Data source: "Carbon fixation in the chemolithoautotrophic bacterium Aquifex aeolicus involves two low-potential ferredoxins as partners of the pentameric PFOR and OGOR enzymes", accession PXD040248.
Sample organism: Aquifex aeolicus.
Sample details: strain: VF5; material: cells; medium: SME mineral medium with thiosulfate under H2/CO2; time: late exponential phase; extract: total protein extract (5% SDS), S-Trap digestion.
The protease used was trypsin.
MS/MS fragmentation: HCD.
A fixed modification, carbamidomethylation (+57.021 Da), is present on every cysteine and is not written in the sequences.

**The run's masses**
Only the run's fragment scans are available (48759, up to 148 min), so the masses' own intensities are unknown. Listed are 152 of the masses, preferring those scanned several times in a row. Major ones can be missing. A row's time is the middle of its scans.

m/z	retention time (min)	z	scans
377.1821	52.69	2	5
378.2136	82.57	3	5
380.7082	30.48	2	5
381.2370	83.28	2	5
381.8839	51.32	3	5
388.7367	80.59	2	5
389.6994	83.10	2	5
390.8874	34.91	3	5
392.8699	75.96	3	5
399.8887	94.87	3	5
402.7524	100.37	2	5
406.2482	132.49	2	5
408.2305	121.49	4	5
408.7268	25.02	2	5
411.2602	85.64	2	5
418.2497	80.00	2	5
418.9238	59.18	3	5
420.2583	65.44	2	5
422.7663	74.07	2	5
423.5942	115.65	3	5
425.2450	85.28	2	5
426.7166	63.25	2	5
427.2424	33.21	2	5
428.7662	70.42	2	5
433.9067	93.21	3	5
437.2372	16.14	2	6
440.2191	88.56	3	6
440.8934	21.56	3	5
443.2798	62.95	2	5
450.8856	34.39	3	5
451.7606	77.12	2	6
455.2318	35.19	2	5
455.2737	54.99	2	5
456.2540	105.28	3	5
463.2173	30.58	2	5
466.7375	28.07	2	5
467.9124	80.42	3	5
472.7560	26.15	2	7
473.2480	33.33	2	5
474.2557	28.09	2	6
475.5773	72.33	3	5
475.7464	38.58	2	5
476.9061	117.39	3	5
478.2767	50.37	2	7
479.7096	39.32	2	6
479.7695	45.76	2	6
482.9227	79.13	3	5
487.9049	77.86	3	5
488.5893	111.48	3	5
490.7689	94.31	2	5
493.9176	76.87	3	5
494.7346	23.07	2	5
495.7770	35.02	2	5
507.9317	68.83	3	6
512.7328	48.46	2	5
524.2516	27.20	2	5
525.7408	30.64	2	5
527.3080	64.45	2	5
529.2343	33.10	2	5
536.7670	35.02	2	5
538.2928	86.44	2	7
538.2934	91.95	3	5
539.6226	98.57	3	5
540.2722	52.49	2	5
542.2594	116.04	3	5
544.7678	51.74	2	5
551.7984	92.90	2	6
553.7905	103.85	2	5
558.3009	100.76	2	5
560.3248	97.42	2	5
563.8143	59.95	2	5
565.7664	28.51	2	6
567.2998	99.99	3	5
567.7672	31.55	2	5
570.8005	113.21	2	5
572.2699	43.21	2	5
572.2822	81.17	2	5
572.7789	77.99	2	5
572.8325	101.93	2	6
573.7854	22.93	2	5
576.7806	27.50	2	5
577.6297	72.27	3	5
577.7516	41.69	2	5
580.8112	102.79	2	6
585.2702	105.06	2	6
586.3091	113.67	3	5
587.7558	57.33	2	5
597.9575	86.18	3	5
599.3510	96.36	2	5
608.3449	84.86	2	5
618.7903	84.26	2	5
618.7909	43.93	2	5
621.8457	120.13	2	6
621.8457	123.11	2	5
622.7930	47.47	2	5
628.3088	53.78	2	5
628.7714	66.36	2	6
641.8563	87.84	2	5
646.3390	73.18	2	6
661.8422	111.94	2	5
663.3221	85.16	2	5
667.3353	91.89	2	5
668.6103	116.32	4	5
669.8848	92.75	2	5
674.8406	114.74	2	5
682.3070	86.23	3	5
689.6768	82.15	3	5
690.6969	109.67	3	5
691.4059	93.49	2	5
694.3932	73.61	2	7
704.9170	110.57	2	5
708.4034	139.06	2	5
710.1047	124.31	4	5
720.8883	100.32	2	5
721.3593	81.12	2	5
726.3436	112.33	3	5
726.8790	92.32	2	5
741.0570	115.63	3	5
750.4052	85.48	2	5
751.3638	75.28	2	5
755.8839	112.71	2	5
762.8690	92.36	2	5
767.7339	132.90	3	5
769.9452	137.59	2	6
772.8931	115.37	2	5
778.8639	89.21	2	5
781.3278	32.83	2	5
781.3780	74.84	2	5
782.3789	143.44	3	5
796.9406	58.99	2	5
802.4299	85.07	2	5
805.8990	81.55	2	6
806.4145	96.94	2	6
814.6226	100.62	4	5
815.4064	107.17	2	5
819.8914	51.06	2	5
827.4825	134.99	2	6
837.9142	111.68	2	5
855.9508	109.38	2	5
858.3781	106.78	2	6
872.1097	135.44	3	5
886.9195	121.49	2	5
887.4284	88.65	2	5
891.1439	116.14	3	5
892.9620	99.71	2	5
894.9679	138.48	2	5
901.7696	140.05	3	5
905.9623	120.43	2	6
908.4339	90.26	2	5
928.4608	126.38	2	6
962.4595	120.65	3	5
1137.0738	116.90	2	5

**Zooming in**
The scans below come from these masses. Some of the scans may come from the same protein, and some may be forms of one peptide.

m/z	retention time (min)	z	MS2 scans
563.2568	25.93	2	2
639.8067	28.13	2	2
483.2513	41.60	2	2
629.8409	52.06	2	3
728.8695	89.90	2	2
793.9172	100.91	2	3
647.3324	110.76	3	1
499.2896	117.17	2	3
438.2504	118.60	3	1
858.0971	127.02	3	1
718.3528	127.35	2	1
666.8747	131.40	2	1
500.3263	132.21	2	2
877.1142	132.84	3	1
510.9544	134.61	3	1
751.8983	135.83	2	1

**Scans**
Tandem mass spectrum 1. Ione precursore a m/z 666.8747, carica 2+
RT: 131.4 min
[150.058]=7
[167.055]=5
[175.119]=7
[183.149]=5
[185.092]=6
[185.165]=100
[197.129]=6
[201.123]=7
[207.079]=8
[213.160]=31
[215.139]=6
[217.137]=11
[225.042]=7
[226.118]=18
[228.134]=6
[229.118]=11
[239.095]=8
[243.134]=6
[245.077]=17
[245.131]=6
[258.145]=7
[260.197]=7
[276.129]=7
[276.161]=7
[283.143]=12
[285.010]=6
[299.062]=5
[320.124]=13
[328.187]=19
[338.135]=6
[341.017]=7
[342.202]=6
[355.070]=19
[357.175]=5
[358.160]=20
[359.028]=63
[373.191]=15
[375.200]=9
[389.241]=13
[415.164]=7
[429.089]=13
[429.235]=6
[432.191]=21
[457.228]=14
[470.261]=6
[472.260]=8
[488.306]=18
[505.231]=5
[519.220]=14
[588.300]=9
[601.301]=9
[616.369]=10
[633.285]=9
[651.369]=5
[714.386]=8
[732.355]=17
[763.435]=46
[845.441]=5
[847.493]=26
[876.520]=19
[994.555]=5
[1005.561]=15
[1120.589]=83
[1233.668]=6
Matches:
- VIDEIFQVIEK (confident)
From: 2-dehydropantoate 2-reductase (aq_1727, O67619)
Peak annotations: 185.165 (a2) | 201.123 (internal-ID-28) | 213.160 (b2) | 215.139 (internal-EI-28) | 228.134 (internal-QV) | 229.118 (internal-ID) | 243.134 (internal-EI) | 245.077 (internal-DE) | 258.145 (y2-18) | 328.187 (b3) | 342.202 (internal-VIE) | 358.160 (internal-IDE) | 375.200 (internal-FQV) | 389.241 (y3) | 429.235 (a4) | 457.228 (b4) | 470.261 (internal-QVIE) | 488.306 (y4) | 505.231 (internal-DEIF) | 616.369 (y5) | 763.435 (y6) | 845.441 (b7) | 876.520 (y7) | 1005.561 (y8) | 1120.589 (y9) | 1233.668 (y10)

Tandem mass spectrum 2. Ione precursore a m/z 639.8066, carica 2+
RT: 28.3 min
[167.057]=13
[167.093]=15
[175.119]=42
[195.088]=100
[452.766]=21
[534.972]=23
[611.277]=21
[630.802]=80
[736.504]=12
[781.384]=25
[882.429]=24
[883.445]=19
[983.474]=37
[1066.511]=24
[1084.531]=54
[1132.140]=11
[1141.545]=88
Matches:
- HGTTTGISAYDR (confident)
From: Riboflavin biosynthesis protein RibBA (ribBA, O66679)
Peak annotations: 167.093 (a2) | 175.119 (y1) | 195.088 (b2) | 611.277 (y5) | 630.802 (prec-18^2) | 781.384 (y7) | 882.429 (y8) | 983.474 (y9) | 1066.511 (y10-18) | 1084.531 (y10) | 1141.545 (y11)

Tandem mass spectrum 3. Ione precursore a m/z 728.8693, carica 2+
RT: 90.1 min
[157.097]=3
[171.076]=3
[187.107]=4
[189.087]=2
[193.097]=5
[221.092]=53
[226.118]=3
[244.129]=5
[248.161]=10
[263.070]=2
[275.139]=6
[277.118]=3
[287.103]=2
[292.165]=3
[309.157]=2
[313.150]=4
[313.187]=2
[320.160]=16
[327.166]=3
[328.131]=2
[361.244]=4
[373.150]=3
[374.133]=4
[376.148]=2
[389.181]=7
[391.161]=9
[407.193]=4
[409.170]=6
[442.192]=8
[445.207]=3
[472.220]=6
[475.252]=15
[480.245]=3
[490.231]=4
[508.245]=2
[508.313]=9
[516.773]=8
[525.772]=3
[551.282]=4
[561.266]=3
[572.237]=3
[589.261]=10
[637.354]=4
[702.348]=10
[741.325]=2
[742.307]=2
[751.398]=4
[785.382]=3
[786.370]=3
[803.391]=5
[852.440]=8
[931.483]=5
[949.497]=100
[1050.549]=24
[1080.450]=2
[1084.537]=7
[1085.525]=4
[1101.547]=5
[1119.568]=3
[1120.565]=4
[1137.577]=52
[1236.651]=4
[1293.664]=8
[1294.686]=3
Matches:
- YGVSTPTNEFITK (confident)
From: 2-dehydropantoate 2-reductase (aq_1727, O67619)
Peak annotations: 157.097 (internal-GV) | 171.076 (internal-ST-18) | 187.107 (internal-VS) | 189.087 (internal-ST) | 193.097 (a2) | 221.092 (b2) | 226.118 (internal-GVS-18) | 244.129 (internal-GVS) | 248.161 (y2) | 277.118 (internal-EF) | 292.165 (a3) | 313.150 (internal-PTN) | 320.160 (b3) | 361.244 (y3) | 373.150 (internal-NEF-18) | 389.181 (b4-18) | 391.161 (internal-NEF) | 407.193 (b4) | 442.192 (internal-PTNE) | 475.252 (y8^2) | 480.245 (a5) | 490.231 (b5-18) | 508.245 (b5) | 508.313 (y4) | 516.773 (y9-18^2) | 525.772 (y9^2) | 589.261 (internal-PTNEF) | 637.354 (y5) | 702.348 (internal-PTNEFI) | 751.398 (y6) | 852.440 (y7) | 931.483 (y8-18) | 949.497 (y8) | 1050.549 (y9) | 1119.568 (y10-18) | 1120.565 (y10-18 isotope) | 1137.577 (y10) | 1236.651 (y11) | 1293.664 (y12)

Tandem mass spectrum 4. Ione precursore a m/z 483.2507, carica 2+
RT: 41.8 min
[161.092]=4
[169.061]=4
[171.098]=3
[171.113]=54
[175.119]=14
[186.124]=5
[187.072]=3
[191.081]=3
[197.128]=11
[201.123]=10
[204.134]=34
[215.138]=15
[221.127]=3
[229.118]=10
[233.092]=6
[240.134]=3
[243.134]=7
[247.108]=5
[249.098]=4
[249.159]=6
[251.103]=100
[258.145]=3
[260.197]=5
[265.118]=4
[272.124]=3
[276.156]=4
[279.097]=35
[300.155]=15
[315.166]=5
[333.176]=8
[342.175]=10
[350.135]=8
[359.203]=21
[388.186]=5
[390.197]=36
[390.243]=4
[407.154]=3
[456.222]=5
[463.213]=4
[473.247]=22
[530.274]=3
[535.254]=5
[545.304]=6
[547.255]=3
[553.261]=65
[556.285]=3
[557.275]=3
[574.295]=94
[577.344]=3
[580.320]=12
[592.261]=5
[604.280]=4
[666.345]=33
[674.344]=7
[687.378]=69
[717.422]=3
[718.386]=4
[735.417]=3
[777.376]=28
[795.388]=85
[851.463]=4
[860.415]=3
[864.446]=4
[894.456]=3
Matches:
- AVEIYGEGK (confident)
From: 2-dehydropantoate 2-reductase (aq_1727, O67619)
Peak annotations: 171.113 (b2) | 186.124 (y2-18) | 204.134 (y2) | 300.155 (b3) | 315.166 (y3-18) | 333.176 (y3) | 350.135 (internal-YGE) | 390.197 (y4) | 407.154 (internal-YGEG) | 535.254 (y5-18) | 553.261 (y5) | 666.345 (y6) | 777.376 (y7-18) | 795.388 (y7) | 894.456 (y8)
Another precursor seems to contribute: DYITNPSR (2+, m/z 483.24): 175.119 (y1) | 279.097 (b2) | 359.203 (y3) | 473.247 (y4) | 574.295 (y5) | 687.378 (y6)

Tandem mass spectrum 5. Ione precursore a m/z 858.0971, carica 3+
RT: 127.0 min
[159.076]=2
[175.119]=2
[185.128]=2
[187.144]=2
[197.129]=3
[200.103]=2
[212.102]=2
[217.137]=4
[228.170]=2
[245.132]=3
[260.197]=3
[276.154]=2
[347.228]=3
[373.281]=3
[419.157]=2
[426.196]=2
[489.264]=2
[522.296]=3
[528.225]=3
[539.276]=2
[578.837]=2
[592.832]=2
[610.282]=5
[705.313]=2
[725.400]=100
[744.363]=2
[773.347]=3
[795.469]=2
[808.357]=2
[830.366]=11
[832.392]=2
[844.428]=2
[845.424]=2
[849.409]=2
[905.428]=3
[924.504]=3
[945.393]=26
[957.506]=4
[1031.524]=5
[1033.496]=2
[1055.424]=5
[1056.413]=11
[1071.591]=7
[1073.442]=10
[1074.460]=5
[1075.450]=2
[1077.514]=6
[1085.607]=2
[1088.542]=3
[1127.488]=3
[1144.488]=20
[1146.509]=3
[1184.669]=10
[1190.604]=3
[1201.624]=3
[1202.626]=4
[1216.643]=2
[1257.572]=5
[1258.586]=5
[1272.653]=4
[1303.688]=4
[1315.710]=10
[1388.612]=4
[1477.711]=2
Matches:
- VKPVVGENTFIMIAQN(deam)GYGNYEK (confident)
From: 2-dehydropantoate 2-reductase (aq_1727, O67619)
Peak annotations: 228.170 (b2) | 276.154 (y2) | 528.225 (y9-18^2) | 592.832 (b11^2) | 610.282 (y5) | 773.347 (y6) | 830.366 (y7) | 924.504 (b9) | 945.393 (y8) | 1056.413 (y9-17) | 1071.591 (b10) | 1073.442 (y9) | 1144.488 (y10) | 1184.669 (b11) | 1257.572 (y11) | 1258.586 (y11 isotope) | 1315.710 (b12) | 1388.612 (y12)

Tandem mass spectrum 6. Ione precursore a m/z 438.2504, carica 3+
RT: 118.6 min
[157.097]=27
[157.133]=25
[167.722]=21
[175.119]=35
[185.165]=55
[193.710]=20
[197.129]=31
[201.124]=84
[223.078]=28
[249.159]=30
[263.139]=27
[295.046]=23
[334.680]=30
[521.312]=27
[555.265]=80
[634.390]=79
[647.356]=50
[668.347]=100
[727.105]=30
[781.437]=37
Matches:
- GVLVYILGHEGR (fairly confident)
From: Riboflavin biosynthesis protein RibBA (ribBA, O66679)
Peak annotations: 157.097 (b2) | 175.119 (y1) | 334.680 (y6^2) | 555.265 (y5) | 668.347 (y6) | 781.437 (y7)

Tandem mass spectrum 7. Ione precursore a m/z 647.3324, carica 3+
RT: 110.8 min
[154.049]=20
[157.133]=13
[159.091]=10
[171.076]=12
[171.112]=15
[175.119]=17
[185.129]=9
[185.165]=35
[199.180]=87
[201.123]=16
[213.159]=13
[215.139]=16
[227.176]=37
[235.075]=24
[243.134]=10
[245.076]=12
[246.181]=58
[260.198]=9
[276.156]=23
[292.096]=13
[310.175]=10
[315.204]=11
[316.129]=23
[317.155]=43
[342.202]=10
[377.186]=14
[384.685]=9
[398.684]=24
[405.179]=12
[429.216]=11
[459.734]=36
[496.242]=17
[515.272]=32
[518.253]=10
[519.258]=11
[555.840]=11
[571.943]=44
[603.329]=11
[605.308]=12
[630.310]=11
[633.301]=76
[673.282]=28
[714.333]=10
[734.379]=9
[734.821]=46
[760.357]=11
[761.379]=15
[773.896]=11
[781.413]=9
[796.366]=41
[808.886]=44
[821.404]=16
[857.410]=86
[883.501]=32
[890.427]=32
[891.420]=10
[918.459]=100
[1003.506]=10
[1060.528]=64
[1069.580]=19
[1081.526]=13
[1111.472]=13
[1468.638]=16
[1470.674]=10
Matches:
- LIPPTAEHYPSMLEDVK (confident)
From: 2-dehydropantoate 2-reductase (aq_1727, O67619)
Peak annotations: 199.180 (a2) | 227.176 (b2) | 246.181 (y2) | 429.216 (internal-PSML) | 459.734 (y8^2) | 496.242 (internal-PPTAE) | 571.943 (y15^3) | 603.329 (y5) | 633.301 (internal-PPTAEH) | 673.282 (internal-PSMLED) | 734.379 (y6) | 760.357 (y13^2) | 808.886 (y14^2) | 821.404 (y7) | 857.410 (y15^2) | 918.459 (y8) | 1081.526 (y9)

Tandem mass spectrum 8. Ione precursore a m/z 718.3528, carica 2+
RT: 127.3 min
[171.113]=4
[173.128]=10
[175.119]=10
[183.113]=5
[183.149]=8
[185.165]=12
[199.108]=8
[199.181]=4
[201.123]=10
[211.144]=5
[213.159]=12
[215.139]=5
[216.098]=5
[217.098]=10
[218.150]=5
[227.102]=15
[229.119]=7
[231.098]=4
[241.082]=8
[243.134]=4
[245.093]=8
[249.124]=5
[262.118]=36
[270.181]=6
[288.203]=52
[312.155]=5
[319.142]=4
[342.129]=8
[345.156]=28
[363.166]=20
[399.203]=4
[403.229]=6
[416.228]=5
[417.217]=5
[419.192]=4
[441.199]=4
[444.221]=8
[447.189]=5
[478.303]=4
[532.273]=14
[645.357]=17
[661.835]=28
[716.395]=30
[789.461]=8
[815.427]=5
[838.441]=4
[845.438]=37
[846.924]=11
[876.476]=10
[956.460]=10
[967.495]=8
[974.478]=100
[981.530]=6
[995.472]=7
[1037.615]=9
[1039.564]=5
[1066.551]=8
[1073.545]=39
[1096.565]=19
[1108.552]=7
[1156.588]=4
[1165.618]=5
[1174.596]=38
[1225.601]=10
Matches:
- FNTVEEAIEDIR (fairly confident)
From: Riboflavin biosynthesis protein RibBA (ribBA, O66679)
Peak annotations: 173.128 (internal-TV-28) | 175.119 (y1) | 183.113 (internal-TV-18) | 201.123 (internal-TV) | 215.139 (internal-IE-28) | 216.098 (internal-NT) | 229.119 (internal-VE) | 243.134 (internal-IE) | 245.093 (b2-17) | 262.118 (b2) | 288.203 (y2) | 345.156 (b3-18) | 363.166 (b3) | 403.229 (y3) | 444.221 (b4-18) | 532.273 (y4) | 645.357 (y5) | 716.395 (y6) | 845.438 (y7) | 956.460 (y8-18) | 974.478 (y8) | 1073.545 (y9) | 1156.588 (y10-18) | 1174.596 (y10)

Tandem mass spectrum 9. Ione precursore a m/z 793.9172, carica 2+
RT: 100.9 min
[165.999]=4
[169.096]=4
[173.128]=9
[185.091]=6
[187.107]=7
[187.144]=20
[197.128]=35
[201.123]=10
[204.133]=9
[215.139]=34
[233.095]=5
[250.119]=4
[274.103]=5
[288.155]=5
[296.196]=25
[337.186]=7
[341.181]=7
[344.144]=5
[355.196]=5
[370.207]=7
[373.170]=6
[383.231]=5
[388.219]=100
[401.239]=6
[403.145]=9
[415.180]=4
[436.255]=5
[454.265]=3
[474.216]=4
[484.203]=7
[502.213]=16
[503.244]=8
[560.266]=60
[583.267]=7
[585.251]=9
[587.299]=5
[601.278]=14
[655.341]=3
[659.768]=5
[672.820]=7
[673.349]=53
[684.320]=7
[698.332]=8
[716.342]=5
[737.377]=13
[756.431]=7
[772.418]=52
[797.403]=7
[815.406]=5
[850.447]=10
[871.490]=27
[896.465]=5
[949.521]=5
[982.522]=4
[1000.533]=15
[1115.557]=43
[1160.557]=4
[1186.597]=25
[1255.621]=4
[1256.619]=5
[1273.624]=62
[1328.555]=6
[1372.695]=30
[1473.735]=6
Matches:
- ITVSADEVVIGDPSGK (confident)
From: 2-dehydropantoate 2-reductase (aq_1727, O67619)
Peak annotations: 173.128 (internal-TV-28) | 185.091 (internal-PS) | 187.107 (y2-17) | 187.144 (a2) | 197.128 (b2-18) | 201.123 (internal-TV) | 204.133 (y2) | 215.139 (b2) | 274.103 (internal-SAD) | 288.155 (internal-TVS) | 296.196 (b3-18) | 344.144 (internal-DEV) | 370.207 (y4-18) | 373.170 (internal-VSAD) | 383.231 (b4-18) | 388.219 (y4) | 401.239 (b4) | 403.145 (internal-SADE) | 415.180 (internal-ADEV) | 436.255 (y9^2) | 454.265 (b5-18) | 503.244 (y5) | 560.266 (y6) | 587.299 (b6) | 655.341 (y7-18) | 673.349 (y7) | 698.332 (b7-18) | 716.342 (b7) | 737.377 (y15^2) | 772.418 (y8) | 797.403 (b8-18) | 815.406 (b8) | 871.490 (y9) | 896.465 (b9-18) | 982.522 (y10-18) | 1000.533 (y10) | 1115.557 (y11) | 1186.597 (y12) | 1255.621 (y13-18) | 1256.619 (y13-17) | 1273.624 (y13) | 1372.695 (y14) | 1473.735 (y15)

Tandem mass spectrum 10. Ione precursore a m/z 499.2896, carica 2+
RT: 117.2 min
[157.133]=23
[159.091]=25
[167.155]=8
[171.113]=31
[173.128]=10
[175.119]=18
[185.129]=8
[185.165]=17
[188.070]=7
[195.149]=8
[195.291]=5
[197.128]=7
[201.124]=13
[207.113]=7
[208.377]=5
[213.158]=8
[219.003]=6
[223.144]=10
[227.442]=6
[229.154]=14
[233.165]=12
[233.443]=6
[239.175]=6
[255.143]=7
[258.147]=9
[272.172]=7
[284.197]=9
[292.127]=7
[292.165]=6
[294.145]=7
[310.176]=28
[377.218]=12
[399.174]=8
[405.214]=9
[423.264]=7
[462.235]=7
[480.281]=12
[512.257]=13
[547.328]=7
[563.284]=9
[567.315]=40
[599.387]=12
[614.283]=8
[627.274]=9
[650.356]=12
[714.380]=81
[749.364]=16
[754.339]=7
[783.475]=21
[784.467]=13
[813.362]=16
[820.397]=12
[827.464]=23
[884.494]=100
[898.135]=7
Matches:
- IGIFSGLYK (confident)
From: Ribosomal protein L11 methyltransferase (prmA, O67870)
Peak annotations: 171.113 (b2) | 258.147 (internal-SGL) | 284.197 (b3) | 292.127 (internal-FSG) | 292.165 (y2-18) | 310.176 (y2) | 405.214 (internal-GIFS) | 423.264 (y3) | 480.281 (y4) | 567.315 (y5) | 714.380 (y6) | 827.464 (y7) | 884.494 (y8)

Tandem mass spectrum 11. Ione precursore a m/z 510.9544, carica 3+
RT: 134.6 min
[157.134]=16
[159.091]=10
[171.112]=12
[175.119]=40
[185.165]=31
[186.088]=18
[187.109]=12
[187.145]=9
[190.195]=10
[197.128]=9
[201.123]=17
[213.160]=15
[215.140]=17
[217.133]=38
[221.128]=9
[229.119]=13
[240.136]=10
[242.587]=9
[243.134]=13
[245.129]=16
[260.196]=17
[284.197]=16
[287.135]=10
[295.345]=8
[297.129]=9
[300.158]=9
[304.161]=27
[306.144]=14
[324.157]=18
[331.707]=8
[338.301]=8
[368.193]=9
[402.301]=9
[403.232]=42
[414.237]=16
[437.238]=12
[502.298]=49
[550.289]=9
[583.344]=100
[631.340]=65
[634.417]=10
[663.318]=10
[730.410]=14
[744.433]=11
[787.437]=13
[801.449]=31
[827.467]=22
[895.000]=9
Matches:
- IVALEGFGLEVVER (confident)
From: Riboflavin biosynthesis protein RibBA (ribBA, O66679)
Peak annotations: 171.112 (internal-VA) | 175.119 (y1) | 185.165 (a2) | 201.123 (internal-EV-28) | 213.160 (b2) | 215.140 (internal-LE-28) | 229.119 (internal-EV) | 243.134 (internal-LE) | 284.197 (b3) | 287.135 (y2-17) | 300.158 (internal-LEG) | 304.161 (y2) | 403.232 (y3) | 502.298 (y4) | 583.344 (b6) | 631.340 (y5) | 730.410 (b7) | 744.433 (y6) | 787.437 (b8) | 801.449 (y7)

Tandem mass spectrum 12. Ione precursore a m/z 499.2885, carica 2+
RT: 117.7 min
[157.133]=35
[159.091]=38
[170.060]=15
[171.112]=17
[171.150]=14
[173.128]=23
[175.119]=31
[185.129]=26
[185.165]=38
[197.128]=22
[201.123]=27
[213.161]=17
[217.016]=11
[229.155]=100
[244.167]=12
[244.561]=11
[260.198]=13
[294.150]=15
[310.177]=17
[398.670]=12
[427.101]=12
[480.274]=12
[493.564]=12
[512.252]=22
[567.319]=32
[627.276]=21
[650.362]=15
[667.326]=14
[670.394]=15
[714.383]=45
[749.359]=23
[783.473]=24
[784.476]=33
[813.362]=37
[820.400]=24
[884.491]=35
Same precursor as scan 10. Recurring here: that scan's b2, y2, y4, y5, y6 and y8.
Matches:
- IGIFSGLYK (confident)
From: Ribosomal protein L11 methyltransferase (prmA, O67870)
Peak annotations: 171.112 (b2) | 310.177 (y2) | 480.274 (y4) | 567.319 (y5) | 670.394 (b7-18) | 714.383 (y6) | 884.491 (y8)

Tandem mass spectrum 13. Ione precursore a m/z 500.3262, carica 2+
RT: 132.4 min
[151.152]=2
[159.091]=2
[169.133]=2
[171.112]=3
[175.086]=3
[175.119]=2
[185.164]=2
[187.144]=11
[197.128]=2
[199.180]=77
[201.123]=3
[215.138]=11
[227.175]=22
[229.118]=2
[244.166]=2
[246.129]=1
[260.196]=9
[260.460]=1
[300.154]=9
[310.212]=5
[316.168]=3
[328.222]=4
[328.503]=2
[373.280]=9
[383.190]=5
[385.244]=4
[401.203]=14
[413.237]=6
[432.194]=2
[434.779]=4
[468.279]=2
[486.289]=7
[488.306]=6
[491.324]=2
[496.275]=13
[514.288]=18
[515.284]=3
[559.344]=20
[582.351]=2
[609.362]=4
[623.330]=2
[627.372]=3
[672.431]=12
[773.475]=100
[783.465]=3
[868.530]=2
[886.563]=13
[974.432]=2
Matches:
- IITIADLIK (confident)
From: Riboflavin biosynthesis protein RibBA (ribBA, O66679)
Peak annotations: 187.144 (internal-IT-28) | 197.128 (internal-IT-18) | 199.180 (a2) | 201.123 (internal-DL-28) | 215.138 (internal-IT) | 227.175 (b2) | 229.118 (internal-DL) | 260.196 (y2) | 300.154 (internal-IAD) | 310.212 (b3-18) | 328.222 (b3) | 373.280 (y3) | 401.203 (internal-TIAD) | 413.237 (internal-IADL) | 434.779 (y8-18^2) | 488.306 (y4) | 491.324 (prec-18^2) | 559.344 (y5) | 609.362 (b6-18) | 627.372 (b6) | 672.431 (y6) | 773.475 (y7) | 886.563 (y8)

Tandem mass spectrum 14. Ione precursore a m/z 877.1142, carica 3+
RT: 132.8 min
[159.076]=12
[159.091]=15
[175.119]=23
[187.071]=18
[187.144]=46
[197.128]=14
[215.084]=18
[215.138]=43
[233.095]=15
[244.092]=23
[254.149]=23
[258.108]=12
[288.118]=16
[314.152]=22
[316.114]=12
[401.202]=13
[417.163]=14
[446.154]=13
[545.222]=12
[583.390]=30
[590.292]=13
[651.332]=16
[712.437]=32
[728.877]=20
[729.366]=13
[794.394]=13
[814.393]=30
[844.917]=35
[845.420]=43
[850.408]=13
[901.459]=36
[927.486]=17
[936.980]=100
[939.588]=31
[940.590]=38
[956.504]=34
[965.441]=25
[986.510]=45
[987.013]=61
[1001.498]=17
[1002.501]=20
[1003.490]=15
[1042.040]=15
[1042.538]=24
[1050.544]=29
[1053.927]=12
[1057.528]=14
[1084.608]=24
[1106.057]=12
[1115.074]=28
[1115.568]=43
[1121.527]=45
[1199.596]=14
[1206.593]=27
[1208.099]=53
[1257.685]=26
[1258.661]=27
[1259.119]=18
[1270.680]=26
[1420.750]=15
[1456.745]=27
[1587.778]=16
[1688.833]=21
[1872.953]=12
Matches:
- LTGEEQVALTMGEWKEDEPVLVR (confident)
From: Riboflavin biosynthesis protein RibBA (ribBA, O66679)
Peak annotations: 159.076 (internal-TG) | 159.091 (Imm-W) | 175.119 (y1) | 187.071 (internal-GE) | 187.144 (a2) | 197.128 (b2-18) | 215.084 (internal-TM-18) | 215.138 (b2) | 233.095 (internal-TM) | 254.149 (b3-18) | 258.108 (internal-EQ) | 288.118 (internal-TGE) | 316.114 (internal-GEE) | 401.202 (b4) | 417.163 (internal-TGEE) | 583.390 (y5) | 712.437 (y6) | 728.877 (y12^2) | 794.394 (y13^2) | 844.917 (y14^2) | 845.420 (y14^2 isotope) | 901.459 (y15^2) | 936.980 (y16^2) | 956.504 (y8) | 986.510 (y17^2) | 987.013 (y17^2 isotope) | 1042.040 (y18-17^2) | 1042.538 (b10) | 1050.544 (y18^2) | 1084.608 (y9) | 1106.057 (y19-18^2) | 1115.074 (y19^2) | 1115.568 (y19^2 isotope) | 1199.596 (y21-17^2) | 1208.099 (y21^2) | 1270.680 (y10) | 1456.745 (y12) | 1587.778 (y13) | 1688.833 (y14) | 1872.953 (y16)
Another precursor seems to contribute: DQDSWGVDLM(ox)WEQK (2+, m/z 876.88): 244.092 (b2) | 446.154 (b4) | 590.292 (y4) | 850.408 (y6) | 965.441 (y7) | 1121.527 (y9)

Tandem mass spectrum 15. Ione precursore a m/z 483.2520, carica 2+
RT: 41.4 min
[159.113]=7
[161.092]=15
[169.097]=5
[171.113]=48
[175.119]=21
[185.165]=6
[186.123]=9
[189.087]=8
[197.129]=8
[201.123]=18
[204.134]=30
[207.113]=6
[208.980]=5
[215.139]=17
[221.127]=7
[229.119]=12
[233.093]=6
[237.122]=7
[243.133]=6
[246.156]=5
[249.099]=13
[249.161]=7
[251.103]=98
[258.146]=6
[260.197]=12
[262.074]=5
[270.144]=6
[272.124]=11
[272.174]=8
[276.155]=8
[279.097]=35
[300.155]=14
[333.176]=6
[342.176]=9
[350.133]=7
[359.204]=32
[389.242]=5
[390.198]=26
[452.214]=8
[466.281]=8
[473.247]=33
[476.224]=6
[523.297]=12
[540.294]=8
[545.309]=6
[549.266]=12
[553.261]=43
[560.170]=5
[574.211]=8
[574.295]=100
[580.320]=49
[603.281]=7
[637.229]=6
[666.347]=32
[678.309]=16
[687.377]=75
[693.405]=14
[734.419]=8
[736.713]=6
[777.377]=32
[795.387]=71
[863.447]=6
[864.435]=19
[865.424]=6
Same precursor as scan 4 and at about the same time. Shared peaks include that scan's b2, b3, y2, y3, y4, y5, y6 and y7.
Matches:
- AVEIYGEGK (confident)
From: 2-dehydropantoate 2-reductase (aq_1727, O67619)
Peak annotations: 171.113 (b2) | 186.123 (y2-18) | 204.134 (y2) | 300.155 (b3) | 333.176 (y3) | 350.133 (internal-YGE) | 390.198 (y4) | 553.261 (y5) | 666.347 (y6) | 777.377 (y7-18) | 795.387 (y7)
Another precursor seems to contribute: DYITNPSR (2+, m/z 483.24): 175.119 (y1) | 279.097 (b2) | 359.204 (y3) | 473.247 (y4) | 574.295 (y5) | 687.377 (y6)

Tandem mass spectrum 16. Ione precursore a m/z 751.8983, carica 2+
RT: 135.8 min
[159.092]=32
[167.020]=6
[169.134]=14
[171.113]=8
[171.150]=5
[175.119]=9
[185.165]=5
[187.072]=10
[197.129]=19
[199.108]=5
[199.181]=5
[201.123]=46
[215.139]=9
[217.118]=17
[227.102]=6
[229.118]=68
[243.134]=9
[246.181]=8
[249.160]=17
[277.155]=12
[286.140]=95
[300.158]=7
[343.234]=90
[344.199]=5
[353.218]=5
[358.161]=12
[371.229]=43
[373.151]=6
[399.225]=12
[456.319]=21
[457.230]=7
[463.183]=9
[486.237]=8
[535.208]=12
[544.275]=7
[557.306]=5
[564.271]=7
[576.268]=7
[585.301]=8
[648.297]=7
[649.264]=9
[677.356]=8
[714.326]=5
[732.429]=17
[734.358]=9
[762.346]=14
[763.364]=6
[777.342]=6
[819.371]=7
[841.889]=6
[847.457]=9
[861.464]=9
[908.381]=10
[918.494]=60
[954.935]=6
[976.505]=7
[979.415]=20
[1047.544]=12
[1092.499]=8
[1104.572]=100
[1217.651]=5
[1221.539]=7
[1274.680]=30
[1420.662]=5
Matches:
- VEGIWGEFEIPVK (confident)
From: 2-dehydropantoate 2-reductase (aq_1727, O67619)
Peak annotations: 159.092 (Imm-W) | 169.134 (internal-PV-28) | 171.113 (internal-GI) | 187.072 (internal-EG) | 197.129 (internal-PV) | 201.123 (a2) | 215.139 (internal-EI-28) | 229.118 (b2) | 243.134 (internal-EI) | 246.181 (y2) | 286.140 (b3) | 300.158 (internal-EGI) | 343.234 (y3) | 371.229 (a4) | 373.151 (internal-WGE) | 399.225 (b4) | 456.319 (y4) | 463.183 (internal-GEFE) | 486.237 (internal-EGIW) | 544.275 (y9-17^2) | 557.306 (a5) | 585.301 (b5) | 732.429 (y6) | 861.464 (y7) | 918.494 (y8) | 1104.572 (y9) | 1217.651 (y10) | 1274.680 (y11)

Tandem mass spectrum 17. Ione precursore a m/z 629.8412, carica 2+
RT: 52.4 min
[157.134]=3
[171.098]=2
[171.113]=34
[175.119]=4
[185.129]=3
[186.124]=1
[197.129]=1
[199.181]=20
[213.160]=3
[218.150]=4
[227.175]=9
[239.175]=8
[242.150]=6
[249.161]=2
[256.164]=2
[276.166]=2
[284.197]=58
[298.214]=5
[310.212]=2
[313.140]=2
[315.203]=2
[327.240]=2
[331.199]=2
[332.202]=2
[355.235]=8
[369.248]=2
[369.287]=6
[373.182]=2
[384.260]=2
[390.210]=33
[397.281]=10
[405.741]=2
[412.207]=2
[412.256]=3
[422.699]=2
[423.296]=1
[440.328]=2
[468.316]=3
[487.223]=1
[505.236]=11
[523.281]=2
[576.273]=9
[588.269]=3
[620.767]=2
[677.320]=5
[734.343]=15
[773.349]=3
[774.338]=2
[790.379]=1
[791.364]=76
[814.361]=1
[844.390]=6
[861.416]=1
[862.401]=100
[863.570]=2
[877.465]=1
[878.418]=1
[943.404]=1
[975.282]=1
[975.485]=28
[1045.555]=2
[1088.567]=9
Matches: unknown

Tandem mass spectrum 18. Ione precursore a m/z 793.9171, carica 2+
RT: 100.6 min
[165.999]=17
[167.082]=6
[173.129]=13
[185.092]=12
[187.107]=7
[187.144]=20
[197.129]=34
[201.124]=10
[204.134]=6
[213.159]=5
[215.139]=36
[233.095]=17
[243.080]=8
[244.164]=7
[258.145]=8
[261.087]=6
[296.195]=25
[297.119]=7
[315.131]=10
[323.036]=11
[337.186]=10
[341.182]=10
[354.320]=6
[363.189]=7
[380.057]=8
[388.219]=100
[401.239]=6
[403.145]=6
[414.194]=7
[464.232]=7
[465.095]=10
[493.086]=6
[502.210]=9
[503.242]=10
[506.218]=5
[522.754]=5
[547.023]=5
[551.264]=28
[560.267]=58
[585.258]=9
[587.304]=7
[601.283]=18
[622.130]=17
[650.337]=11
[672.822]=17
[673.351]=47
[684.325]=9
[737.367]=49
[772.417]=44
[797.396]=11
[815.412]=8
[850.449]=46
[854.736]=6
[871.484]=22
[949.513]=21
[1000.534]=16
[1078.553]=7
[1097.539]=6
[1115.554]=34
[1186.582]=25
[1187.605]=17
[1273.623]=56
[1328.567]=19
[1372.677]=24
Same precursor as scan 9 and at about the same time. Shared peaks include scan 9's y8, y9, y10, y11, y12, y13, y14 and y15^2.
Matches:
- ITVSADEVVIGDPSGK (confident)
From: 2-dehydropantoate 2-reductase (aq_1727, O67619)
Peak annotations: 167.082 (internal-PS-18) | 173.129 (internal-TV-28) | 185.092 (internal-PS) | 187.107 (y2-17) | 187.144 (a2) | 197.129 (b2-18) | 201.124 (internal-TV) | 204.134 (y2) | 213.159 (internal-VI) | 215.139 (b2) | 258.145 (internal-VSA) | 296.195 (b3-18) | 388.219 (y4) | 401.239 (b4) | 403.145 (internal-SADE) | 503.242 (y5) | 560.267 (y6) | 587.304 (b6) | 673.351 (y7) | 737.367 (y15^2) | 772.417 (y8) | 797.396 (b8-18) | 815.412 (b8) | 871.484 (y9) | 1000.534 (y10) | 1097.539 (y11-18) | 1115.554 (y11) | 1186.582 (y12) | 1273.623 (y13) | 1372.677 (y14)

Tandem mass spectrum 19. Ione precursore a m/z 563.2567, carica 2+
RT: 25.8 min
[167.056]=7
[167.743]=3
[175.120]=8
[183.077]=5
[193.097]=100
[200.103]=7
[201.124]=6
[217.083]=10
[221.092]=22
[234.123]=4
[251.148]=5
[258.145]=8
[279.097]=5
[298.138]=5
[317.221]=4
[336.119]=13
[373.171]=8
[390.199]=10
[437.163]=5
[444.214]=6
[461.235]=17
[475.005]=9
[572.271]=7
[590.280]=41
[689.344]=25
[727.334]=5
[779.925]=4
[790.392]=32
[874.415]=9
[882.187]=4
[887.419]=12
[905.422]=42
Matches:
- GYDTVEANEK (confident)
From: Riboflavin biosynthesis protein RibBA (ribBA, O66679)
Peak annotations: 193.097 (a2) | 201.124 (internal-TV) | 217.083 (internal-DT) | 221.092 (b2) | 258.145 (y2-18) | 279.097 (internal-YD) | 336.119 (b3) | 373.171 (y3-17) | 390.199 (y3) | 437.163 (b4) | 444.214 (y4-17) | 461.235 (y4) | 572.271 (y5-18) | 590.280 (y5) | 689.344 (y6) | 790.392 (y7) | 887.419 (y8-18) | 905.422 (y8)

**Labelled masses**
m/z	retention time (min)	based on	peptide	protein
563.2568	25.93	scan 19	GYDTVEANEK	ribBA
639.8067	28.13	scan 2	HGTTTGISAYDR	ribBA
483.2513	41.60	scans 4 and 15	AVEIYGEGK	aq_1727
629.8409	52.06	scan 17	unknown	-
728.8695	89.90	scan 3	YGVSTPTNEFITK	aq_1727
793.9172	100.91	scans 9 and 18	ITVSADEVVIGDPSGK	aq_1727
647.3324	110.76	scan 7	LIPPTAEHYPSMLEDVK	aq_1727
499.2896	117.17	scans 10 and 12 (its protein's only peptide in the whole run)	IGIFSGLYK	prmA (rests on one peptide)
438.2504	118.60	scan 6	GVLVYILGHEGR	ribBA
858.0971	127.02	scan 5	VKPVVGENTFIMIAQN(deam)GYGNYEK	aq_1727
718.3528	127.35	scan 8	FNTVEEAIEDIR	ribBA
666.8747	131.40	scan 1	VIDEIFQVIEK	aq_1727
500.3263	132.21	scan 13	IITIADLIK	ribBA
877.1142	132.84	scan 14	LTGEEQVALTMGEWKEDEPVLVR	ribBA
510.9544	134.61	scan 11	IVALEGFGLEVVER	ribBA
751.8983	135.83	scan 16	VEGIWGEFEIPVK	aq_1727

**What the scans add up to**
- Scans 1, 3, 4, 5, 7, 9, 15, 16 and 18: 7 peptides of 2-dehydropantoate 2-reductase (aq_1727, O67619). These scans cover residues 42-54, 85-116, 136-151, 218-228, 249-265 and 285-297 of its 310 residues.
- Scans 2, 6, 8, 11, 13, 14 and 19: 7 peptides of Riboflavin biosynthesis protein RibBA (ribBA, O66679). These scans cover residues 9-20, 101-112, 197-205, 238-260, 295-306, 323-332 and 367-380 of its 406 residues.